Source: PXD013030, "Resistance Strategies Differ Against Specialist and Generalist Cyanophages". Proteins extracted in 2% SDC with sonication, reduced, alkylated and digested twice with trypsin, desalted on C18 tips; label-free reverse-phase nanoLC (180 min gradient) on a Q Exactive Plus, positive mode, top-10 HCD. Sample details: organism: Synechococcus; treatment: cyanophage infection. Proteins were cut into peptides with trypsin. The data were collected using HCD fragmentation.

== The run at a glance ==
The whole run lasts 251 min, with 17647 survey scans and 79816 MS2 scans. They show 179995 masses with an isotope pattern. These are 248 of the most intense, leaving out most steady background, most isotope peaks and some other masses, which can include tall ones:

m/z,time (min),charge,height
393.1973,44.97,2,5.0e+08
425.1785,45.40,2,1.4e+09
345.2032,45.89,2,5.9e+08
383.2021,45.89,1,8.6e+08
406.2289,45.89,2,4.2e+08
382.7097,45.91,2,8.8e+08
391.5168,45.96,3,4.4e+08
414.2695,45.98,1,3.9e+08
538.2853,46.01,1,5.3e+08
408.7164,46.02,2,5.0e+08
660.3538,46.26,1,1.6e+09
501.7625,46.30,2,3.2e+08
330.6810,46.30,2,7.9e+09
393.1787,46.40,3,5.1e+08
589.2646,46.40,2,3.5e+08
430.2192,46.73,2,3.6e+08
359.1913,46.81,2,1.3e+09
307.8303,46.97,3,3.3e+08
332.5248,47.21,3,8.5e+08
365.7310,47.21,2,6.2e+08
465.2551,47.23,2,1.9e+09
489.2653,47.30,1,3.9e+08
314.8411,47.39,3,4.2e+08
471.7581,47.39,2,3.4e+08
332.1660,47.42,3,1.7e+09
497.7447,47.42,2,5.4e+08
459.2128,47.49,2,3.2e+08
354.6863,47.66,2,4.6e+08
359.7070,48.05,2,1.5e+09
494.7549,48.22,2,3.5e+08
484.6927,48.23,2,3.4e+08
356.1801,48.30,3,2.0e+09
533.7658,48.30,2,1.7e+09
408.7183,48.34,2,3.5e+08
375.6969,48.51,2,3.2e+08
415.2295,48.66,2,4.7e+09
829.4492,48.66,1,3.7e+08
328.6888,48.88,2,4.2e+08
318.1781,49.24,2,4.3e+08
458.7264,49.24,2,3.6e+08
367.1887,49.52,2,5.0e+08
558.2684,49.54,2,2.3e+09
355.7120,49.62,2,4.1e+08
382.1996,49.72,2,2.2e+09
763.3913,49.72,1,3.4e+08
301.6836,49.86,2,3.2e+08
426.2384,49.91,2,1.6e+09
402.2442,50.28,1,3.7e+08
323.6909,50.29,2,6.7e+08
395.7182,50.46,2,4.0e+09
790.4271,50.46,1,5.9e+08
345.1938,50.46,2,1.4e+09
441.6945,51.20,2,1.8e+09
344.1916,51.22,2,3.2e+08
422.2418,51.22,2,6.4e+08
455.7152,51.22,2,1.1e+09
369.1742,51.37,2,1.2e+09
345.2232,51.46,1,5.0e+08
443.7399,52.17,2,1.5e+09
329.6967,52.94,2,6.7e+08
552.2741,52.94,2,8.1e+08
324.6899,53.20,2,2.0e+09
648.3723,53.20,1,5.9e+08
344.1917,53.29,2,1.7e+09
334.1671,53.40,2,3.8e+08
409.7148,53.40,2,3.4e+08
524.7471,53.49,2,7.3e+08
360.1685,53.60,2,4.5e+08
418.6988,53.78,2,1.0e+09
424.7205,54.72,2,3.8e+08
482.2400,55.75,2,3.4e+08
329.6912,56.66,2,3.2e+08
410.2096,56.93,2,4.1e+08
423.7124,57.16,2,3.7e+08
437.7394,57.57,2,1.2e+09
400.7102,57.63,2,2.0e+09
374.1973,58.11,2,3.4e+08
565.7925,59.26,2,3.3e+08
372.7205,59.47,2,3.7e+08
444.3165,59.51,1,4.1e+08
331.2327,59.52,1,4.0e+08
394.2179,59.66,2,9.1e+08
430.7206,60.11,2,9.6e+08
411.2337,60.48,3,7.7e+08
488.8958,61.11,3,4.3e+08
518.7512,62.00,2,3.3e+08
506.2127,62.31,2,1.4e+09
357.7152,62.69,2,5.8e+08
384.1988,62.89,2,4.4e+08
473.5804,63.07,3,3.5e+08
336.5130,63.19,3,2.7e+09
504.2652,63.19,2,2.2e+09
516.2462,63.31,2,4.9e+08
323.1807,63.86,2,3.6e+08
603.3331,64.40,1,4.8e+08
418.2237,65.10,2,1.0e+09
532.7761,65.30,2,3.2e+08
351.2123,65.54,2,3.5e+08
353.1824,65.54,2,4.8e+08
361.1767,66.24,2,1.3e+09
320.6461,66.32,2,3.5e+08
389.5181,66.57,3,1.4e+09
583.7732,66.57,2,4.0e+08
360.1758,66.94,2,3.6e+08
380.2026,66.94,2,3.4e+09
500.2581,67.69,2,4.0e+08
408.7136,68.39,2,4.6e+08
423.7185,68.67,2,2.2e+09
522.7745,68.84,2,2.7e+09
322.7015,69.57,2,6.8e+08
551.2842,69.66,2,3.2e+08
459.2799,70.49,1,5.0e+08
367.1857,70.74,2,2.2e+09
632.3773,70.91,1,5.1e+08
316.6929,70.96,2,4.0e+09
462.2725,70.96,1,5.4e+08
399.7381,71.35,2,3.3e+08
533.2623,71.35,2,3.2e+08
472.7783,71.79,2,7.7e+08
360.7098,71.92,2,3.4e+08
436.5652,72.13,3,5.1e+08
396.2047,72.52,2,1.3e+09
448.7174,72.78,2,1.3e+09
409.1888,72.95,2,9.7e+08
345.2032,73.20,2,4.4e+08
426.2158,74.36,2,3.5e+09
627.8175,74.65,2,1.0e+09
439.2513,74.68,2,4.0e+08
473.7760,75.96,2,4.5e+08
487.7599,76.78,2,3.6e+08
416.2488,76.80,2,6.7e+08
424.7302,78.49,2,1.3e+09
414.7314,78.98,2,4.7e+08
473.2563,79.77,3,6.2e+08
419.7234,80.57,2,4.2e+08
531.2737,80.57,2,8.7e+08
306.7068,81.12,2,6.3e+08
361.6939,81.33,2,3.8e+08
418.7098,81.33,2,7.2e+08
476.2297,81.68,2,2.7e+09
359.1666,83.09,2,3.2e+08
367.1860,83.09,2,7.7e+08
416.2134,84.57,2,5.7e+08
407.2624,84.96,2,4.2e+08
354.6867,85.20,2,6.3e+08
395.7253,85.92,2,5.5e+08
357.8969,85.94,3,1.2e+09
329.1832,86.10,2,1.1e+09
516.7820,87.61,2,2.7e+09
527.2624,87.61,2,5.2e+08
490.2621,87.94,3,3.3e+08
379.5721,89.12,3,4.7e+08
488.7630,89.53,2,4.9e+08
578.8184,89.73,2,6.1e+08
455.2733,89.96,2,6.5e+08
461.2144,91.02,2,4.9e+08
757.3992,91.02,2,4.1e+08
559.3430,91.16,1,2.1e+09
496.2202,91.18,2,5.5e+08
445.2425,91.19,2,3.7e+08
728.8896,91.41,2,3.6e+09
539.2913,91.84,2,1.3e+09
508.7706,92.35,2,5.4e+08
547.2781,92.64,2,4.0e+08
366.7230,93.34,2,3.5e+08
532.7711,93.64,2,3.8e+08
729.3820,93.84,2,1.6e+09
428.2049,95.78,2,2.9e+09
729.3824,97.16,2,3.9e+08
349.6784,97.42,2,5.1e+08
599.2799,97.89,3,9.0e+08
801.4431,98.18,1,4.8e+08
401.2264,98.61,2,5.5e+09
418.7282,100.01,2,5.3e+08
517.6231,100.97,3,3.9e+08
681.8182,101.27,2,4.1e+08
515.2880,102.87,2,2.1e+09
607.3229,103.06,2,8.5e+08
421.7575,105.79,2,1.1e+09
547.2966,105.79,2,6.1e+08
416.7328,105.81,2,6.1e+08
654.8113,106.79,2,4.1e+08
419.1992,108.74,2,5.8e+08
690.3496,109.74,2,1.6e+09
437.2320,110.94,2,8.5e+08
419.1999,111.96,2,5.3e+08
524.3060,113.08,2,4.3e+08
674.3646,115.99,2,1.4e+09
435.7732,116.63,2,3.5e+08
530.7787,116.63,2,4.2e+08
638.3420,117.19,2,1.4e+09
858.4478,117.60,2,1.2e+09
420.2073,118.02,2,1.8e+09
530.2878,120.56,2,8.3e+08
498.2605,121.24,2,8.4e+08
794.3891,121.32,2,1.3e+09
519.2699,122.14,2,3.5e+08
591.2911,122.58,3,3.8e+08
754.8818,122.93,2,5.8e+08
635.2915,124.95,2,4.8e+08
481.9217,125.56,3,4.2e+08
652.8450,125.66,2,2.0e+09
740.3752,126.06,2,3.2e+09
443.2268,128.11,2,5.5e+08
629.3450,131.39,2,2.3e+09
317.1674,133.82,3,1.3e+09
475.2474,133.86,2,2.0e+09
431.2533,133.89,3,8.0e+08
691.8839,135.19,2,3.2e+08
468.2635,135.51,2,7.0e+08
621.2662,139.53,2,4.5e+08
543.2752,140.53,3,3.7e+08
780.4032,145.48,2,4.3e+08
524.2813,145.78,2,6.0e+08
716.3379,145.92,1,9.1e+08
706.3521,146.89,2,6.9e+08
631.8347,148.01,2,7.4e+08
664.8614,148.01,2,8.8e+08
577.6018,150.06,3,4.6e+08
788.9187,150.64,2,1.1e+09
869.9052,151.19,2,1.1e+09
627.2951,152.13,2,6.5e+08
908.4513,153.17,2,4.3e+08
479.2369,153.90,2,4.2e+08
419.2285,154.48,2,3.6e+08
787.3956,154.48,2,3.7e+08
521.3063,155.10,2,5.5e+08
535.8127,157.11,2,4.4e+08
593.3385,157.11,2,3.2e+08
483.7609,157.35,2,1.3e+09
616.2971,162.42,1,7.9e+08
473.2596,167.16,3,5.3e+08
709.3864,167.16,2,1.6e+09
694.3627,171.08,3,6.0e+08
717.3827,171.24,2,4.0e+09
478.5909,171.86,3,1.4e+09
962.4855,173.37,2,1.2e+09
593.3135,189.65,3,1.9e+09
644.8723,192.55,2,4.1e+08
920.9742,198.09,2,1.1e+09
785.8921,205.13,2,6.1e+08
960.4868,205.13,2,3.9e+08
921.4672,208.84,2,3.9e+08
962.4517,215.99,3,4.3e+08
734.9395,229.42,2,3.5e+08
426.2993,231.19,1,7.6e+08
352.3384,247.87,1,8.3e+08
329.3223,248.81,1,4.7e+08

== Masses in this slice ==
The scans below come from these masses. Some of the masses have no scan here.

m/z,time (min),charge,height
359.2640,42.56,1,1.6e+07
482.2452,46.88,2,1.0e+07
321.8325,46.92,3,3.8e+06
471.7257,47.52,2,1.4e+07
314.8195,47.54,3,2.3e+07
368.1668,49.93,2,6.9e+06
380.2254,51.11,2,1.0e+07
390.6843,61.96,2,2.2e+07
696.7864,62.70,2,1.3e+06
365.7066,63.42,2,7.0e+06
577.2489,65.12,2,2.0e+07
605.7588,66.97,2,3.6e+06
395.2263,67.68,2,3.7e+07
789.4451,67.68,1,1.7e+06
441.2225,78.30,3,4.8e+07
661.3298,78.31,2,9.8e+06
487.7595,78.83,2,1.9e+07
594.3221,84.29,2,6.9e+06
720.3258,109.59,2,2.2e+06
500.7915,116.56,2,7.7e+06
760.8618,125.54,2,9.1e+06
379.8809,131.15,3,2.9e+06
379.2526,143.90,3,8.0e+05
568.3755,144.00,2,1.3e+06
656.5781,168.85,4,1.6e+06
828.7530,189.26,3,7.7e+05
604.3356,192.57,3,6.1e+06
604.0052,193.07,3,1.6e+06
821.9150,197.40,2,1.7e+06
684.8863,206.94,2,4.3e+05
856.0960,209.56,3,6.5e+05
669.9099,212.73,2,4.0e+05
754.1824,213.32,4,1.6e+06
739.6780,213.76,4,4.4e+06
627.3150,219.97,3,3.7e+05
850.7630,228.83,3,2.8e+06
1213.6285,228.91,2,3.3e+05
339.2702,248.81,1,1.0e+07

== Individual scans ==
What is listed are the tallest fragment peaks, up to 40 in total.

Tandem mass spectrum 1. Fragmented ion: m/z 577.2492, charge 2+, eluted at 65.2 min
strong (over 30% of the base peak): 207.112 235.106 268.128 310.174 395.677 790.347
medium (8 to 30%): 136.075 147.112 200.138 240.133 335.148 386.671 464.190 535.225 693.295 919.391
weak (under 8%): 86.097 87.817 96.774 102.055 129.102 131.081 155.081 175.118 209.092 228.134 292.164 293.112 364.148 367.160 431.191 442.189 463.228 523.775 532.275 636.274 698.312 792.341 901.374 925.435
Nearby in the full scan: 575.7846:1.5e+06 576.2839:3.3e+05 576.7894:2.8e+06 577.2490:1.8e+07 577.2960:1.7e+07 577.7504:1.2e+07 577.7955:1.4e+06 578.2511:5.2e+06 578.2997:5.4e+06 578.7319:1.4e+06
Peaks accounted for:
102.055,immonium E
136.075,immonium Y
155.081,internal PG
175.118,y1
207.112,a2
235.106,b2
293.112,internal YE
335.148,y2
364.148,b3
386.671,y7-H2O^2
395.677,y7^2
464.190,y3
535.225,y4
636.274,y5
693.295,y6
790.347,y7
901.374,y8-H2O
919.391,y8
Ranked matches:
* AYEPGTAEC[+57.0215]R [confident, 99%]

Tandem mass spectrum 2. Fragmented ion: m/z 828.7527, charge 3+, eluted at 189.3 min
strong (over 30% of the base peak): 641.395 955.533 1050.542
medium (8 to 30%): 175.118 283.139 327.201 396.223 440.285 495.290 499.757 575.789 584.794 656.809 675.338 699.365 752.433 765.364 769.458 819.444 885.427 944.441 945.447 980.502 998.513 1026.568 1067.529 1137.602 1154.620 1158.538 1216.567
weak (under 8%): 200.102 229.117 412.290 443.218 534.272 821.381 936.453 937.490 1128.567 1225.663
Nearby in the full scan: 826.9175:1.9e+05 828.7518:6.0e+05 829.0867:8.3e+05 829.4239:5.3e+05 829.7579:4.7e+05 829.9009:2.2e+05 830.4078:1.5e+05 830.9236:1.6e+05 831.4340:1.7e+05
Peaks accounted for:
200.102,internal AQ
283.139,internal PGQ
396.223,internal PGQL
495.290,internal PGQLV
641.395,y6
699.365,b7
752.433,y7-NH3
769.458,y7
885.427,b9
955.533,y8
980.502,b10-H2O
998.513,b10
1026.568,y9
1137.602,y10-NH3
1154.620,y10
1158.538,b11
1225.663,y11
Ranked matches:
* TPGQTTIEGLC[+57.0215]TAQAWQPGQLVK [probable, 90%]

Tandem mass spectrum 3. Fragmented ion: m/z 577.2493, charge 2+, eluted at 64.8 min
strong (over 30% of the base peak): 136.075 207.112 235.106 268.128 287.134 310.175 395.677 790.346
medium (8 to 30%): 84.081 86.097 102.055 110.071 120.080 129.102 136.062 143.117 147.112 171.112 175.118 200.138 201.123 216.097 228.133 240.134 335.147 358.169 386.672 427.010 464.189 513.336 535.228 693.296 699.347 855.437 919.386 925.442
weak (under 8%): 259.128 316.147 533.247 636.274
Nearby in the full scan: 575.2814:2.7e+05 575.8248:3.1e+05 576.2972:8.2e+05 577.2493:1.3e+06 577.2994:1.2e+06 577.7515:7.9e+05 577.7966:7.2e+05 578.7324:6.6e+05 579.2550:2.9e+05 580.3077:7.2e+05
The same precursor as scan 1 and at about the same time. Shared peaks include scan 1's y2, y3, y4, y5, y6, y7, y7^2 and y8.
Peaks accounted for:
102.055,immonium E
136.075,immonium Y
175.118,y1
207.112,a2
235.106,b2
335.147,y2
386.672,y7-H2O^2
395.677,y7^2
464.189,y3
535.228,y4
636.274,y5
693.296,y6
790.346,y7
919.386,y8
Ranked matches:
* AYEPGTAEC[+57.0215]R [confident, 99%]

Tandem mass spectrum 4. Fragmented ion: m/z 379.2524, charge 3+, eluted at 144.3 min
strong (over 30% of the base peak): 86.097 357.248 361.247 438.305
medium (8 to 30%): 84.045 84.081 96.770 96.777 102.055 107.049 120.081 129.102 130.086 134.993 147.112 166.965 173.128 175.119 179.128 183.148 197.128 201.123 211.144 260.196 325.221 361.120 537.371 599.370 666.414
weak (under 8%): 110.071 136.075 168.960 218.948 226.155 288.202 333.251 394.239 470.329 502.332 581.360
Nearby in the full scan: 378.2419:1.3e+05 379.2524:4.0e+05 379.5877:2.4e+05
Peaks accounted for:
84.045,immonium E-H2O
84.081,immonium K-NH3
86.097,immonium L/I
102.055,immonium E
129.102,y1-H2O
130.086,y1-NH3
147.112,y1
179.128,y3^2
197.128,internal PV
211.144,b4-NH3^2
226.155,b2
260.196,y2
325.221,b3
357.248,y3
438.305,b4
470.329,y4
537.371,b5
581.360,y5-H2O
599.370,y5
666.414,b6
Ranked matches:
* KPVLVEIPLK [confident, 99%]

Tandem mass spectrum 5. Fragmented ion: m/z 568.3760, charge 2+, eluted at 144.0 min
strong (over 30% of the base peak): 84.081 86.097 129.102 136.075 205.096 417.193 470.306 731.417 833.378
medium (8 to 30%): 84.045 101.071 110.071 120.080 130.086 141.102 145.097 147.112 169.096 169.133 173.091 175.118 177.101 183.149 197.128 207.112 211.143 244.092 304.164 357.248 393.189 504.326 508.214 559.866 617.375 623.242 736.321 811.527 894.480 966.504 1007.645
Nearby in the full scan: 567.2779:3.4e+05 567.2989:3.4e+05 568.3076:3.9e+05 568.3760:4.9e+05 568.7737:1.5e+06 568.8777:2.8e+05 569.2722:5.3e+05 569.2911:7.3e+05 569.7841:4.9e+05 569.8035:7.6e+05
Peaks accounted for:
84.045,immonium E-H2O
84.081,immonium K-NH3
86.097,immonium L/I
129.102,y1-H2O
130.086,y1-NH3
147.112,y1
357.248,y3
504.326,y9^2
559.866,precursor-NH3^2
811.527,y7
1007.645,y9
Ranked matches:
* KPVLVEIPLK [probable, 90%]
Probably co-isolated: GFVPIDDSMR (2+, m/z 568.77): y1 175.118, b2 205.096, b3 304.164, y3 393.189, y4 508.214, y5 623.242, y7 833.378

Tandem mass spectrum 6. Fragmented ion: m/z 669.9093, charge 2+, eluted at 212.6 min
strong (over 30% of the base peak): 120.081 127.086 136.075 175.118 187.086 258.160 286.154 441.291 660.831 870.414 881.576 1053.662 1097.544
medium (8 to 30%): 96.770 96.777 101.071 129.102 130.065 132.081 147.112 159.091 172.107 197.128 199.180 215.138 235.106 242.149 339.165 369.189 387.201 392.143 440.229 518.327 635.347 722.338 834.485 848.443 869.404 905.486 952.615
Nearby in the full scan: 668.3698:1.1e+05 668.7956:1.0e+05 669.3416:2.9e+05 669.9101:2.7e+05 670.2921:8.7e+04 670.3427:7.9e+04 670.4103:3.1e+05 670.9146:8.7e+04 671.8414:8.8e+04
Peaks accounted for:
101.071,immonium Q
129.102,y1-H2O
147.112,y1
159.091,immonium W
242.149,internal IQ
258.160,a2
286.154,b2
369.189,b3-H2O
387.201,b3
440.229,b4-H2O
441.291,y8^2
518.327,y10-H2O^2
881.576,y8
952.615,y9
1053.662,y10
Ranked matches:
* VWTAPIQLLAVK [probable, 90%]

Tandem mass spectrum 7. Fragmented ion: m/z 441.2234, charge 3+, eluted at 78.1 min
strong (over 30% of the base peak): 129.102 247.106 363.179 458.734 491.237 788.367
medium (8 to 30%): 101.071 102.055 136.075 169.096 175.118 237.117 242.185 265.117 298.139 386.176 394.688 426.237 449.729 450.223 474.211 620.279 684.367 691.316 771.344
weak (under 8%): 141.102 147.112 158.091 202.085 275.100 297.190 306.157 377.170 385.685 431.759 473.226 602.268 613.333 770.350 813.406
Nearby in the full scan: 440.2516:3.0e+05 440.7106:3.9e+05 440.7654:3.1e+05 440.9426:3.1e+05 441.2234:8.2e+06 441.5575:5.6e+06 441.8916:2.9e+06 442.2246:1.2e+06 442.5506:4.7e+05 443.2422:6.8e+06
Peaks accounted for:
101.071,immonium Q
102.055,a1
136.075,immonium Y
141.102,internal PA-CO
158.091,y1-NH3
169.096,internal PA
175.118,y1
242.185,internal IK
265.117,a2
275.100,b2-H2O
297.190,internal KPA
298.139,internal PAE
306.157,y2
363.179,y3
385.685,y7-H2O^2
386.176,y7-NH3^2
394.688,y7^2
449.729,y8-H2O^2
450.223,y8-NH3^2
458.734,y8^2
473.226,y4-H2O
474.211,y4-NH3
491.237,y4
602.268,y5-H2O
613.333,b5-H2O
620.279,y5
684.367,b6-H2O
691.316,y6
770.350,y7-H2O
771.344,y7-NH3
788.367,y7
813.406,b7-H2O
Ranked matches:
* EYIKPAEQGMR [confident, 99%]

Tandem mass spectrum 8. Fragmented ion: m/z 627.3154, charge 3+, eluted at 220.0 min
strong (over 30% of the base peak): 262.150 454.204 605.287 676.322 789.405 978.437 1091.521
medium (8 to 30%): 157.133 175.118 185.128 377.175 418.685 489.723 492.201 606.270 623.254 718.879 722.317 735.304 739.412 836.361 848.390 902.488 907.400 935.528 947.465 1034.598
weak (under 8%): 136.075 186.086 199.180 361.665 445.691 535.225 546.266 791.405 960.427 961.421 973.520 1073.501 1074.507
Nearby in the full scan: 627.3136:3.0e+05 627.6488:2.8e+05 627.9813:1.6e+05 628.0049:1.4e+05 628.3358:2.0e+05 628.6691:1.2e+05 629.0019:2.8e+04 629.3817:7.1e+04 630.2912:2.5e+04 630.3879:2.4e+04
Peaks accounted for:
157.133,internal AL-CO
175.118,y1
185.128,internal AL
186.086,internal NA
262.150,y2
361.665,b6^2
377.175,y3
418.685,b7^2
445.691,b8-NH3^2
454.204,b8^2
489.723,b9^2
492.201,y4
546.266,b10^2
605.287,y5
623.254,b5
676.322,y6
722.317,b6
789.405,y7
836.361,b7
902.488,y8
907.400,b8
960.427,b9-H2O
973.520,y9
978.437,b9
1073.501,b10-H2O
1074.507,b10-H2O 13C
1091.521,b10
Ranked matches:
* HPDSWVNAALIAIDDSR [confident, 99%]
Probably co-isolated: IHFLDIPVVIEAAC[+57.0215]ER (3+, m/z 628.00): y4 535.225, y6 735.304, b6 739.412, y7 848.390, b8 935.528, b9 1034.598

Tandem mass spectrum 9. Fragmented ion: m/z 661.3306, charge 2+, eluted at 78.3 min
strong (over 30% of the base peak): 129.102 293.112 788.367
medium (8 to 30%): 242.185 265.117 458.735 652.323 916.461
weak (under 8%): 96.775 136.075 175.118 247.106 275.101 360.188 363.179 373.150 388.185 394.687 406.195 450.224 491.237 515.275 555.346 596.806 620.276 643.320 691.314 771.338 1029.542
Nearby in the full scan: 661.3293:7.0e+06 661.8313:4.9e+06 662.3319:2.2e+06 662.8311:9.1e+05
The same neutral mass as scan 7, in a different charge state and at about the same time. The peaks in common include scan 7's y1, y3, y4, y5, y6, y7, y7^2 and y8^2.
Peaks accounted for:
136.075,immonium Y
175.118,y1
242.185,internal IK
265.117,a2
275.101,b2-H2O
293.112,b2
363.179,y3
388.185,b3-H2O
394.687,y7^2
406.195,b3
450.224,y8-NH3^2
458.735,y8^2
491.237,y4
515.275,y9^2
596.806,y10^2
620.276,y5
652.323,precursor-H2O^2
691.314,y6
771.338,y7-NH3
788.367,y7
916.461,y8
1029.542,y9
Ranked matches:
* EYIKPAEQGMR [confident, 99%]

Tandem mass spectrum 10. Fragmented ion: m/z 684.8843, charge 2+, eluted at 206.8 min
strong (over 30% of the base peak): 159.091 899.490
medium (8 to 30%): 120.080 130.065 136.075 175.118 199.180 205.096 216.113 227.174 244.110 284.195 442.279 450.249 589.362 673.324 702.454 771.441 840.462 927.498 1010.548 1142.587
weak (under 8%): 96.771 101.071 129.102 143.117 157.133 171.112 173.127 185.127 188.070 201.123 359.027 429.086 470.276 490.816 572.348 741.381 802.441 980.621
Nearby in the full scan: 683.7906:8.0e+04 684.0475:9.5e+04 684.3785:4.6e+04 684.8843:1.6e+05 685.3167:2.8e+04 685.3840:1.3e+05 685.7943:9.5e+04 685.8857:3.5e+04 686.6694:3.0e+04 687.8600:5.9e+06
Peaks accounted for:
143.117,internal LG-CO
157.133,internal LA-CO
159.091,immonium W
171.112,internal LG
175.118,y1
185.127,internal LA
199.180,a2
227.174,b2
284.195,b3
442.279,a4
450.249,y9^2
470.276,b4
802.441,y8
899.490,y9
1142.587,y11
Ranked matches:
* LLGWPSGDLAALR [confident, 99%]

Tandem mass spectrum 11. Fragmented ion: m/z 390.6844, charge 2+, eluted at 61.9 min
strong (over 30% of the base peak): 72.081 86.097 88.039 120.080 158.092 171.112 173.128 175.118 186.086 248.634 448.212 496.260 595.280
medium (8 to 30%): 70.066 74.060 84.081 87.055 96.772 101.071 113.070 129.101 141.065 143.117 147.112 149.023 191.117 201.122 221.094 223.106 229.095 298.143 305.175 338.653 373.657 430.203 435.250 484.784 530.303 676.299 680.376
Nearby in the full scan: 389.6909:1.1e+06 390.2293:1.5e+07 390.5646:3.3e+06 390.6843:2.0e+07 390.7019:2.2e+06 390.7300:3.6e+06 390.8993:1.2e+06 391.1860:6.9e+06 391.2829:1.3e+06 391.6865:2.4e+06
Peaks accounted for: none made
Ranked matches: unidentified

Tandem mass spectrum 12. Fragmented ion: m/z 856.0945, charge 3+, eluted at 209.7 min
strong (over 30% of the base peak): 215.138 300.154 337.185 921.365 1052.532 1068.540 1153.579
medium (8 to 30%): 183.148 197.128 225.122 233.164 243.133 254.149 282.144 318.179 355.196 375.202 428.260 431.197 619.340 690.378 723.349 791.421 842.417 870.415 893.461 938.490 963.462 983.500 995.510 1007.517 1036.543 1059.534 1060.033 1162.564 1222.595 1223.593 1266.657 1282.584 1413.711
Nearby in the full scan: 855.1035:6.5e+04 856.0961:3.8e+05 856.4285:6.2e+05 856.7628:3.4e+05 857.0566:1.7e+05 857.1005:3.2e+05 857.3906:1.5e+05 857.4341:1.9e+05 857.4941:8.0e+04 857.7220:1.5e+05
Peaks accounted for:
215.138,a2
225.122,b2-H2O
243.133,b2
282.144,b3-H2O
300.154,b3
431.197,b4
619.340,y6
690.378,y7
723.349,internal PIIM[+15.9949]HD
791.421,y8
938.490,y9
963.462,y18^2
995.510,y10
1036.543,y20-CH4SO^2
1052.532,y11
1059.534,y20-H2O^2
1060.033,y20-NH3^2
1068.540,y20^2
1153.579,y12
1162.564,y22^2
1266.657,y13
1282.584,b11-H2O
Ranked matches:
* ELGMPIIM[+15.9949]HDFITGGFTANTGLSK [confident, 99%]

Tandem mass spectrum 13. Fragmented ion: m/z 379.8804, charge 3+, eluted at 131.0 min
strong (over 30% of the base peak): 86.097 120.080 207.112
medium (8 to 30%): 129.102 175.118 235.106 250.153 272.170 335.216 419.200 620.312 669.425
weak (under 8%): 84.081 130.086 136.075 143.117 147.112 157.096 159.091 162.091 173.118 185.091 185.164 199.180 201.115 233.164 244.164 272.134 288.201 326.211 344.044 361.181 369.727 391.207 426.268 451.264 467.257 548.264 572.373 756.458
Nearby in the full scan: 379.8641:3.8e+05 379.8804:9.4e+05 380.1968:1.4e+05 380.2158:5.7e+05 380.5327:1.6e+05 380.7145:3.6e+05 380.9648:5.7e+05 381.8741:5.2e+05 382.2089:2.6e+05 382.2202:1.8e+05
Peaks accounted for:
84.081,immonium K-NH3
86.097,immonium L/I
120.080,immonium F
129.102,y1-H2O
130.086,y1-NH3
147.112,y1
157.096,internal SP-CO
185.091,internal SP
207.112,a2
235.106,b2
244.164,y2
326.211,y6-H2O^2
335.216,y6^2
369.727,y7-H2O^2
426.268,internal PSLK
572.373,y5
669.425,y6
756.458,y7
Ranked matches:
* FSFSPSLKPK [confident, 99%]

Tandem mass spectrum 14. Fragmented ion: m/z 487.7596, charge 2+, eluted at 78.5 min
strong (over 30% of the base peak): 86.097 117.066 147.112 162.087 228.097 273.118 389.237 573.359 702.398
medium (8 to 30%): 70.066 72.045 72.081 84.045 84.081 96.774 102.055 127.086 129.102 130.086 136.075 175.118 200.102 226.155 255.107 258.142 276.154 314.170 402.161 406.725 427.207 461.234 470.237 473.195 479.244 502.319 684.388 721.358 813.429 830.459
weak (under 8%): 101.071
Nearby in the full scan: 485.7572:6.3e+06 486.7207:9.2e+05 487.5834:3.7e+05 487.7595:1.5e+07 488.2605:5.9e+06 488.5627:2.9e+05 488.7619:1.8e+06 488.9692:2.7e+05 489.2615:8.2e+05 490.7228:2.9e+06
Peaks accounted for:
84.045,immonium E-H2O
84.081,immonium K-NH3
86.097,immonium L/I
101.071,immonium Q
102.055,immonium E
117.066,a1
129.102,y1-H2O
130.086,y1-NH3
147.112,y1
255.107,b2-H2O
258.142,y2-H2O
273.118,b2
276.154,y2
314.170,internal EAI
389.237,y3
402.161,b3
406.725,y7-H2O^2
473.195,b4
479.244,precursor-NH3^2
502.319,y4
573.359,y5
684.388,y6-H2O
702.398,y6
813.429,y7-NH3
830.459,y7
Ranked matches:
* [+57.0215]-SQEAILEK [probable, 90%]

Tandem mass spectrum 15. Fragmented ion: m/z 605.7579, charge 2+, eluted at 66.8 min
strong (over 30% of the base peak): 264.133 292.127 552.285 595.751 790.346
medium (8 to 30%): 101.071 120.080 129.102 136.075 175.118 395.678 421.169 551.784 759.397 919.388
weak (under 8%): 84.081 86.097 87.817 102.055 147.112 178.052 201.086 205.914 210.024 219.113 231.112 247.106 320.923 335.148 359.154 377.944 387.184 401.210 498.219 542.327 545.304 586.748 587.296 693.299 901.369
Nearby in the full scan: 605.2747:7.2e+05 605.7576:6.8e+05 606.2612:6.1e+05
Against scan 3, the neutral mass is about 57.02 Da heavier. Shared peaks include scan 3's y1, y2, y6, y7, y7^2 and y8. Moved by the same mass: that scan's b2 to 292.127.
Peaks accounted for:
101.071,a1
102.055,immonium E
136.075,immonium Y
175.118,y1
201.086,internal AE
264.133,a2
292.127,b2
335.148,y2
359.154,internal GTAE
395.678,y7^2
421.169,b3
693.299,y6
790.346,y7
919.388,y8
Ranked matches:
* [+57.0215]-AYEPGTAEC[+57.0215]R [likely, 65%]

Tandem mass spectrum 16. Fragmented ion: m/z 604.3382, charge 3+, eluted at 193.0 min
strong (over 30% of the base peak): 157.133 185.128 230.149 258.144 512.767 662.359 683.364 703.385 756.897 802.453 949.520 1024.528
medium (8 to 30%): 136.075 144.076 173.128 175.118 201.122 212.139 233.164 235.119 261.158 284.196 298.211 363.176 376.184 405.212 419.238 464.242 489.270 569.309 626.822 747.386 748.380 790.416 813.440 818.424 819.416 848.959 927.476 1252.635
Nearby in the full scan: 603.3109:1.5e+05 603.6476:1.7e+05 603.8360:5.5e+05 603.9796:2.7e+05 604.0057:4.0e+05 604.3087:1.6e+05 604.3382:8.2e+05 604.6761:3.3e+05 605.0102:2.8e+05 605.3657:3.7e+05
Peaks accounted for:
136.075,immonium Y
157.133,a2
175.118,y1
185.128,b2
233.164,internal LF-CO
235.119,internal PH
261.158,internal LF
298.211,b3
363.176,internal PHQ
376.184,internal FID
464.242,y7^2
489.270,internal LFID
512.767,y8^2
569.309,y9^2
626.822,y10^2
662.359,y5
683.364,y11^2
748.380,y12-NH3^2
756.897,y12^2
790.416,y6
813.440,y13^2
848.959,y14^2
927.476,y7
1024.528,y8
1252.635,y10
Ranked matches:
* LALFIDLPHQPVYQR selected as M+1 [confident, 99%]

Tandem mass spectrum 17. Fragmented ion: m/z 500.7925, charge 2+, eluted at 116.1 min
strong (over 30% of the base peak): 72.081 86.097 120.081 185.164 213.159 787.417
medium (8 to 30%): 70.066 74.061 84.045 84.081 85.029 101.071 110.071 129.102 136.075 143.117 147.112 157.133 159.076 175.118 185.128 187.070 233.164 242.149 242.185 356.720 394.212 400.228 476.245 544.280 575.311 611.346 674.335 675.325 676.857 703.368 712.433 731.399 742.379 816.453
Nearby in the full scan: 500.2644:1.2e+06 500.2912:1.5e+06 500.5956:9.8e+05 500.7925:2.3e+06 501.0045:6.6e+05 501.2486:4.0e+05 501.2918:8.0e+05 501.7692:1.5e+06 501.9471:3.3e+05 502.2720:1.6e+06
Peaks accounted for:
72.081,immonium V
74.061,immonium T
84.045,immonium E-H2O
86.097,immonium L/I
101.071,immonium Q
157.133,a2
175.118,y1
185.128,b2
476.245,y4
575.311,y5
703.368,y6
816.453,y7
Ranked matches:
* ALLQVTEAR [probable, 90%]

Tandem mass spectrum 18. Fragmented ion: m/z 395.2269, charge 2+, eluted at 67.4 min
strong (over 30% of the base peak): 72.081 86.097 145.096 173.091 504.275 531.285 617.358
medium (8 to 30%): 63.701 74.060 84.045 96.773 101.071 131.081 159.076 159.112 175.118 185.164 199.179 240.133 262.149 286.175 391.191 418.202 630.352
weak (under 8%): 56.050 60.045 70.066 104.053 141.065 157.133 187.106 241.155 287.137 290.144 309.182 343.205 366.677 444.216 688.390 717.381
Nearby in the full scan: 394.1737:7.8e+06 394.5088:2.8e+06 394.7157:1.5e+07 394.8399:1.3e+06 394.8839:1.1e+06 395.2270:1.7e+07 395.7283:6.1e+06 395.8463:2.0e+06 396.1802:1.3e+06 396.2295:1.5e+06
Peaks accounted for:
60.045,immonium S
74.060,a1
84.045,immonium E-H2O
86.097,immonium L/I
145.096,a2
173.091,b2
175.118,y1
262.149,y2
286.175,b3
309.182,y5^2
391.191,y3
504.275,y4
617.358,y5
688.390,y6
Ranked matches:
* TAIIESR [confident, 99%]

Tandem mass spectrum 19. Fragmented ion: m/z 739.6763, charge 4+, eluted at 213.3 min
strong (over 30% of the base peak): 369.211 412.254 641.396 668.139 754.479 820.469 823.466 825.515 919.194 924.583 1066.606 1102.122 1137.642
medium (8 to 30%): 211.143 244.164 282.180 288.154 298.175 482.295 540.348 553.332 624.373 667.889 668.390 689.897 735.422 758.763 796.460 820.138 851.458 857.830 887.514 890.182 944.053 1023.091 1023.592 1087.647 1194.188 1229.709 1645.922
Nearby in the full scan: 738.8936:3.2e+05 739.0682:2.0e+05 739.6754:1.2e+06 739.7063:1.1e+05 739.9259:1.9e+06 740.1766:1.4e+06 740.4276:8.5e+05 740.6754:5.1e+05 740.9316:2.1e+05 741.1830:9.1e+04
Peaks accounted for:
211.143,internal PL
244.164,y2
282.180,internal PLA
288.154,b3
298.175,y3-NH3
369.211,internal SPLA
412.254,y4
540.348,y5
624.373,y6-NH3
641.396,y6
667.889,y26^4
668.139,y26^4 13C
668.390,y26^4 13C2
735.422,precursor-NH3^4
754.479,y7
758.763,y22^3
796.460,y23^3
820.138,y24^3
820.469,y24^3 13C
823.466,y15^2
825.515,y8
857.830,y25^3
887.514,y16^2
890.182,y26^3
919.194,y27^3
924.583,y9
944.053,y17^2
1023.091,y19^2
1023.592,y19^2 13C
1066.606,y20^2
1087.647,y10
1102.122,y21^2
1137.642,y22^2
1194.188,y23^2
1229.709,y24^2
1645.922,y15
Ranked matches:
* TVSPLALAASSAIKPVTFNYVALTKPAPK [confident, 99%]

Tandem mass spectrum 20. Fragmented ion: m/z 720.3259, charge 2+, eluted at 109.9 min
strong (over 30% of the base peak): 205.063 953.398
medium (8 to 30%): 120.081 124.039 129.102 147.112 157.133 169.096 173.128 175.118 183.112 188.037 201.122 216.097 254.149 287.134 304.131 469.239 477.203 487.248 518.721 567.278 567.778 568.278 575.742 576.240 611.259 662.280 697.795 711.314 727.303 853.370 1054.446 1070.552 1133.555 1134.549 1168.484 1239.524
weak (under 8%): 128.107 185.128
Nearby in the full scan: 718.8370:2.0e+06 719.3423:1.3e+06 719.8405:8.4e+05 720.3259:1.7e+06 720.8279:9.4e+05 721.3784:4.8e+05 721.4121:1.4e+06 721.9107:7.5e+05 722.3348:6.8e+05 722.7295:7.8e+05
Peaks accounted for:
173.128,a2
175.118,y1
183.112,b2-H2O
201.122,b2
216.097,internal NT
254.149,b3-H2O
287.134,y2-NH3
469.239,b5-H2O
477.203,y7^2
487.248,b5
518.721,y8-H2O^2
567.278,b6-NH3
575.742,y9-H2O^2
576.240,y9-NH3^2
611.259,y10-H2O^2
662.280,y11-NH3^2
711.314,precursor-H2O^2
727.303,y5
953.398,y7
1054.446,y8
1168.484,y9
1239.524,y10
Ranked matches:
* VTANTPEEMYER [confident, 99%]

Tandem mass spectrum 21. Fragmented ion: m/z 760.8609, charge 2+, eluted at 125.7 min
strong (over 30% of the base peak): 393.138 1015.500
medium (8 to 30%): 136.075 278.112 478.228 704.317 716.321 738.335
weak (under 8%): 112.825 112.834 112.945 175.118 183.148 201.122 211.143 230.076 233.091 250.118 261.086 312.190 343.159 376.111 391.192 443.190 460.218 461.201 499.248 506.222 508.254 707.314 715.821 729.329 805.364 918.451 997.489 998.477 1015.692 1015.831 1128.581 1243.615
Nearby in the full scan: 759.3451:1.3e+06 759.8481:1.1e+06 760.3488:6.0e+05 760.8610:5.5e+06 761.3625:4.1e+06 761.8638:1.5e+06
Peaks accounted for:
136.075,immonium Y
175.118,y1
183.148,internal IP-CO
211.143,internal IP
230.076,internal ND
250.118,a2
261.086,b2-NH3
278.112,b2
312.190,internal PLT
343.159,internal NDI
376.111,b3-NH3
391.192,y3
393.138,b3
478.228,a4
499.248,y9-H2O^2
506.222,b4
508.254,y9^2
704.317,y6
805.364,y7
918.451,y8
997.489,y9-H2O
998.477,y9-NH3
1015.500,y9
1128.581,y10
1243.615,y11
Ranked matches:
* YNDIPLTPSESER [confident, 98%]

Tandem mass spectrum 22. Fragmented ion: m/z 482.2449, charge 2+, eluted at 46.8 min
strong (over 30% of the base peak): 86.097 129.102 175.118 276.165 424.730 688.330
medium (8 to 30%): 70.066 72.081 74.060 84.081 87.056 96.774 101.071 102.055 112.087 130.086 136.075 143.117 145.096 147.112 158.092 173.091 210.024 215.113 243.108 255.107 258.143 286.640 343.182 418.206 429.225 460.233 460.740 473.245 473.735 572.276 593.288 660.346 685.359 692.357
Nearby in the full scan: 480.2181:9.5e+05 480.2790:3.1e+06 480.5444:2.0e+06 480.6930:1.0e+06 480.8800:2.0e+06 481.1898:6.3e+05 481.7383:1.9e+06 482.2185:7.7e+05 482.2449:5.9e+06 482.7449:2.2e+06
Peaks accounted for:
72.081,immonium V
74.060,immonium T
102.055,immonium E
112.087,immonium R-NH3
158.092,y1-NH3
175.118,y1
255.107,b2-NH3
276.165,y2
424.730,y7^2
473.245,precursor-H2O^2
473.735,precursor-NH3^2
593.288,y5
688.330,b6
692.357,y6
Ranked matches:
* DRVTSETR [confident, 99%]

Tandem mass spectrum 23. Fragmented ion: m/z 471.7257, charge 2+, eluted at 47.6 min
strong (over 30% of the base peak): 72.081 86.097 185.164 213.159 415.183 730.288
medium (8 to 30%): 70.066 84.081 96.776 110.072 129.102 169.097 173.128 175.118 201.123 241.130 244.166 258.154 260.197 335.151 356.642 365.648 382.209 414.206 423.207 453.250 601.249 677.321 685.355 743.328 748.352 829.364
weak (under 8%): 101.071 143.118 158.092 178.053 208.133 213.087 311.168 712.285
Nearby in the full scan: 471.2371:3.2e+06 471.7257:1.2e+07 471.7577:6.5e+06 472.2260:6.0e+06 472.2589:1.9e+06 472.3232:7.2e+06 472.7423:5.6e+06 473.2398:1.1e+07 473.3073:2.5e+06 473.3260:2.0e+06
Peaks accounted for:
72.081,immonium V
86.097,immonium L/I
110.072,immonium H
158.092,y1-NH3
175.118,y1
185.164,a2
213.159,b2
335.151,y2
356.642,y5-H2O^2
365.648,y5^2
415.183,y6^2
601.249,y4
712.285,y5-H2O
730.288,y5
829.364,y6
Ranked matches:
* LVEEHC[+57.0215]R [confident, 98%]

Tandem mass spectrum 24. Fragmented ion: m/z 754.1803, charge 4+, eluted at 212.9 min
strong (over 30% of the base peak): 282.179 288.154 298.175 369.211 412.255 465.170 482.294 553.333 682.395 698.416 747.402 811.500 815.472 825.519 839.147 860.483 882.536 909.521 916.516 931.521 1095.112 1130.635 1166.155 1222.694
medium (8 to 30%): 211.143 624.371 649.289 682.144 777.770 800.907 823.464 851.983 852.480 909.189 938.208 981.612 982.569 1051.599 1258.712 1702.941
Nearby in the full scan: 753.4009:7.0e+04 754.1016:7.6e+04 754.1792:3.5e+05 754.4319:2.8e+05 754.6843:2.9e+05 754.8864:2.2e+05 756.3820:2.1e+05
Peaks accounted for:
282.179,internal PLA
288.154,b3
298.175,y3-NH3
369.211,internal SPLA
412.255,y4
624.371,y6-NH3
682.395,y26^4
823.464,y15^2
825.519,y8
909.521,y26^3
916.516,y16^2
1095.112,b21^2
1130.635,b22^2
1258.712,y24^2
Ranked matches:
* TVSPLALAASSAIK[+58.0055]PVTFNYVALTKPAPK [unlikely, 35%]

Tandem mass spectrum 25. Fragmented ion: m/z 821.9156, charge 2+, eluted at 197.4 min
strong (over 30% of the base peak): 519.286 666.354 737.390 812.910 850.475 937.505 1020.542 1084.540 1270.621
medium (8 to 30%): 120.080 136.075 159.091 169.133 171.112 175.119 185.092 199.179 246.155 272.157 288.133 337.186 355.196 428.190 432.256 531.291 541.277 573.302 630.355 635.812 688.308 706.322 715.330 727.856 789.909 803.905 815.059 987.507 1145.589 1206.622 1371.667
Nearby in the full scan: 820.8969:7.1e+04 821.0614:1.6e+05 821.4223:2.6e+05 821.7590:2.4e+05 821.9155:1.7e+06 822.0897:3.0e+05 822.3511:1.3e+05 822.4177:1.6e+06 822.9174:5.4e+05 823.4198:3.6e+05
Peaks accounted for:
120.080,immonium F
159.091,immonium W
171.112,b2
175.119,y1
246.155,y2
272.157,b3
288.133,internal TW
355.196,b4-H2O
432.256,y4
519.286,y5
541.277,b5-H2O
635.812,y11^2
666.354,y6
688.308,b6-H2O
706.322,b6
727.856,y13-H2O^2
737.390,y7
789.909,precursor-CH4SO^2
812.910,precursor-H2O^2
850.475,y8
937.505,y9
1020.542,y10-CH4SO
1084.540,y10
1206.622,y11-CH4SO
1270.621,y11
1371.667,y12
Ranked matches:
* IGTTWM[+15.9949]SLAFSSVAR [confident, 99%]

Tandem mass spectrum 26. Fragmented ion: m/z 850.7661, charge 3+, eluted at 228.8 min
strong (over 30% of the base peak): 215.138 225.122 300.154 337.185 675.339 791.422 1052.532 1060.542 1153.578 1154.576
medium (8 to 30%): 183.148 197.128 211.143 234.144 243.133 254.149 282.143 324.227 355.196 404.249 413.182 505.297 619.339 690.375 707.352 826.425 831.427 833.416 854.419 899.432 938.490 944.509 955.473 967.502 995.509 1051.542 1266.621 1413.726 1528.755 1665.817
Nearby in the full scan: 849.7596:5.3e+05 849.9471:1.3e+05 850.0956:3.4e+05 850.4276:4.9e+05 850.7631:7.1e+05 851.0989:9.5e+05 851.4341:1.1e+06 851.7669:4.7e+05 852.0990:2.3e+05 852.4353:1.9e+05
Compared with scan 12, the neutral mass is about 15.99 Da lighter. Recurring here: that scan's b3, y6, y7, y8, y9, y10, y11 and y12. Shifted by that mass, divided by the ion's charge: scan 12's y18^2 to 955.473, y20^2 to 1060.542, y22^2 to 1154.576.
Peaks accounted for:
183.148,internal PI-CO
211.143,internal PI
215.138,a2
225.122,b2-H2O
234.144,y2
243.133,b2
282.143,b3-H2O
300.154,b3
324.227,internal PII
404.249,y4
413.182,b4-H2O
505.297,y5
619.339,y6
690.375,y7
707.352,internal PIIMHD
791.422,y8
833.416,y16^2
938.490,y9
955.473,y18^2
995.509,y10
1051.542,y20-H2O^2
1052.532,y11
1060.542,y20^2
1153.578,y12
1154.576,y22^2
1413.726,y14
1528.755,y15
1665.817,y16
Ranked matches:
* ELGMPIIMHDFITGGFTANTGLSK [confident, 99%]

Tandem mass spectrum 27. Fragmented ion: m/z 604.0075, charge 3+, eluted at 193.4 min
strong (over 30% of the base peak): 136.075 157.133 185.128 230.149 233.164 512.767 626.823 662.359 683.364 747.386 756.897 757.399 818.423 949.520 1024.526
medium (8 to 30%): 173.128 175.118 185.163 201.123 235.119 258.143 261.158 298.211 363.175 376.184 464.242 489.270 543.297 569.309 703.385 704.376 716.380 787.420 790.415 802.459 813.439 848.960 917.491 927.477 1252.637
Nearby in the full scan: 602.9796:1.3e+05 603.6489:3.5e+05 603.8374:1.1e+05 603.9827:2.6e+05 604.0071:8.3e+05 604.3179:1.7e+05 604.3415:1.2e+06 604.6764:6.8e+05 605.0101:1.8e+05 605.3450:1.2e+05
Peaks accounted for:
136.075,immonium Y
157.133,a2
175.118,y1
185.128,b2
233.164,internal LF-CO
235.119,internal PH
261.158,internal LF
298.211,b3
363.175,internal PHQ
376.184,internal FID
464.242,y7^2
489.270,internal LFID
512.767,y8^2
569.309,y9^2
626.823,y10^2
662.359,y5
683.364,y11^2
756.897,y12^2
757.399,y12^2 13C
790.415,y6
813.439,y13^2
848.960,y14^2
927.477,y7
1024.526,y8
1252.637,y10
Ranked matches:
* LALFIDLPHQPVYQR [confident, 99%]

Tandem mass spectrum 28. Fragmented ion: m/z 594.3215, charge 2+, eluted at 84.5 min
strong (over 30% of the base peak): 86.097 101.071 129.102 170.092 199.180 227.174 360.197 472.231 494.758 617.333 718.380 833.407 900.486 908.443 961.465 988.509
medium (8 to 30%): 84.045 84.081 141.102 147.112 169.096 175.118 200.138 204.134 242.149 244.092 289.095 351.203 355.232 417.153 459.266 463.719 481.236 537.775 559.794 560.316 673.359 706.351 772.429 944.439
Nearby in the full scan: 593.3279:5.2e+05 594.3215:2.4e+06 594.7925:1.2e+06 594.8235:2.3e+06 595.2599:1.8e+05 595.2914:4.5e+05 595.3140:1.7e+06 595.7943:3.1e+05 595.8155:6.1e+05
Peaks accounted for:
84.045,immonium Q-NH3
86.097,immonium L/I
101.071,immonium Q
175.118,y1
199.180,a2
227.174,b2
242.149,internal LQ
244.092,internal QD
355.232,b3
360.197,y3
459.266,y4
472.231,y9-H2O^2
481.236,y9^2
537.775,y10^2
560.316,y5
617.333,y6
718.380,y7
833.407,y8
944.439,y9-NH3
961.465,y9
Ranked matches:
* LLQDTGTVANR [confident, 99%]

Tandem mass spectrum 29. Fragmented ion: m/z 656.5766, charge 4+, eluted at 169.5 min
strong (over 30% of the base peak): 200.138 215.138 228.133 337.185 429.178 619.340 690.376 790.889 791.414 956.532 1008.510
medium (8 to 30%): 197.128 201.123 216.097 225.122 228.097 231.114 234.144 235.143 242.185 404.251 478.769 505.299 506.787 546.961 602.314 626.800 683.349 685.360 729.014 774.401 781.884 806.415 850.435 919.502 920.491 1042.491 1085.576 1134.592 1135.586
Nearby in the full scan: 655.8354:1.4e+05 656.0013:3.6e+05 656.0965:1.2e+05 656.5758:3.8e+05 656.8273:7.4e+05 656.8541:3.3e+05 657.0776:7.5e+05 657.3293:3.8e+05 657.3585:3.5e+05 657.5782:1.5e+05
Peaks accounted for:
201.123,internal LS
215.138,a2
216.097,internal NT
225.122,b2-H2O
234.144,y2
337.185,y7-NH3^2
404.251,y4
429.178,b4-H2O
505.299,y5
602.314,y6-NH3
619.340,y6
690.376,y7
774.401,y8-NH3
791.414,y8
920.491,y9-H2O
1135.586,y12-H2O
Ranked matches:
* ELGM[+15.9949]PIIMH[+57.0215]DFITGGFTANTGLSK [unlikely, 20%]
* ELGM[+15.9949]PIIM[+57.0215]HDFITGGFTANTGLSK [unlikely, 5%]
* ELGM[+15.9949]PIIMHD[+57.0215]FITGGFTANTGLSK [unlikely, 5%]

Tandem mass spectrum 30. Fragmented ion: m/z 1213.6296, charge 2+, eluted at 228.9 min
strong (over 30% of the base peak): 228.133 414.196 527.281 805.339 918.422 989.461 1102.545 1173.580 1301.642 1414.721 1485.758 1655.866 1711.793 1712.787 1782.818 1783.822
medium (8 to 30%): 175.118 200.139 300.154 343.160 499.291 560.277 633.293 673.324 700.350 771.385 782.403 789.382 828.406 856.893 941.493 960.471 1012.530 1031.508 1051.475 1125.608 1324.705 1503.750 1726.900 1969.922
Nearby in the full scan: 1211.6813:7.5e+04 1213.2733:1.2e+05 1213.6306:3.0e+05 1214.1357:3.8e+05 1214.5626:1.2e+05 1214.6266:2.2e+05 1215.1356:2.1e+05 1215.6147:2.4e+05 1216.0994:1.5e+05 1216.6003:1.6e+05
Peaks accounted for:
175.118,y1
414.196,internal IGDQ
633.293,y6
700.350,b6
771.385,b7
805.339,y8
828.406,b8
918.422,y9
941.493,b9
989.461,y10
1012.530,b10
1102.545,y11
1125.608,b11
1173.580,y12
1301.642,y13
1324.705,b13
1414.721,y14
1485.758,y15
1655.866,y17
1726.900,y18
Ranked matches:
* LSELEQAGIALQAIAIGDQSGADR [confident, 99%]

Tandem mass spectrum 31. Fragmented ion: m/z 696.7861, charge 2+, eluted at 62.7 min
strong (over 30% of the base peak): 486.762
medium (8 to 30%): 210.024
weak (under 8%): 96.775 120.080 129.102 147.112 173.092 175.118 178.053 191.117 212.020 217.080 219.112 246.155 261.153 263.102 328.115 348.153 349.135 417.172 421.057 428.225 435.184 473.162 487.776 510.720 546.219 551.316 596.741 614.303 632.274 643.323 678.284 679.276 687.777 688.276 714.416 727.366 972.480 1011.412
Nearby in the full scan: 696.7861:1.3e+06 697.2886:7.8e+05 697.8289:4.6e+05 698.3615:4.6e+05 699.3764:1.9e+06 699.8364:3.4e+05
Peaks accounted for: none made
Ranked matches: unknown

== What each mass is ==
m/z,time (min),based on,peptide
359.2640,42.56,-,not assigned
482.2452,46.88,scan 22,DRVTSETR
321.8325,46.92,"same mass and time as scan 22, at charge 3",DRVTSETR
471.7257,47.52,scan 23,LVEEHC[+57.0215]R
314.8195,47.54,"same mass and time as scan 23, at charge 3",LVEEHC[+57.0215]R
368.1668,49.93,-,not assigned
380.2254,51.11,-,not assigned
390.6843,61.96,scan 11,not assigned
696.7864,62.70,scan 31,not assigned
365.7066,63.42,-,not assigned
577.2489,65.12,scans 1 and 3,AYEPGTAEC[+57.0215]R
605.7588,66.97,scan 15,[+57.0215]-AYEPGTAEC[+57.0215]R (uncertain)
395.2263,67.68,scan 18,TAIIESR
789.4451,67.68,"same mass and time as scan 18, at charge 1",TAIIESR
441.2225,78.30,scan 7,EYIKPAEQGMR
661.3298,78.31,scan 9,EYIKPAEQGMR
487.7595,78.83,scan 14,[+57.0215]-SQEAILEK
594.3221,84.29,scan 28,LLQDTGTVANR
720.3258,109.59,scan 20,VTANTPEEMYER
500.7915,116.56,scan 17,ALLQVTEAR
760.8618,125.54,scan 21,YNDIPLTPSESER
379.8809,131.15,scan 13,FSFSPSLKPK
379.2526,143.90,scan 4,KPVLVEIPLK
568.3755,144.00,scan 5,KPVLVEIPLK
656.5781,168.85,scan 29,ELGM[+15.9949]PIIMH[+57.0215]DFITGGFTANTGLSK (only a guess)
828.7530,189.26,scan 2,TPGQTTIEGLC[+57.0215]TAQAWQPGQLVK
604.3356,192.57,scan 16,LALFIDLPHQPVYQR selected as M+1
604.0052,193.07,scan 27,LALFIDLPHQPVYQR
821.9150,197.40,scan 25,IGTTWM[+15.9949]SLAFSSVAR
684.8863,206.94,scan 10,LLGWPSGDLAALR
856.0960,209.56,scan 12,ELGMPIIM[+15.9949]HDFITGGFTANTGLSK
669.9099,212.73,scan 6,VWTAPIQLLAVK
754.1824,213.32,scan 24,TVSPLALAASSAIK[+58.0055]PVTFNYVALTKPAPK (only a guess)
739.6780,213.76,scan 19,TVSPLALAASSAIKPVTFNYVALTKPAPK
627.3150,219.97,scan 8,HPDSWVNAALIAIDDSR
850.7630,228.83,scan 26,ELGMPIIMHDFITGGFTANTGLSK
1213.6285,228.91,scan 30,LSELEQAGIALQAIAIGDQSGADR
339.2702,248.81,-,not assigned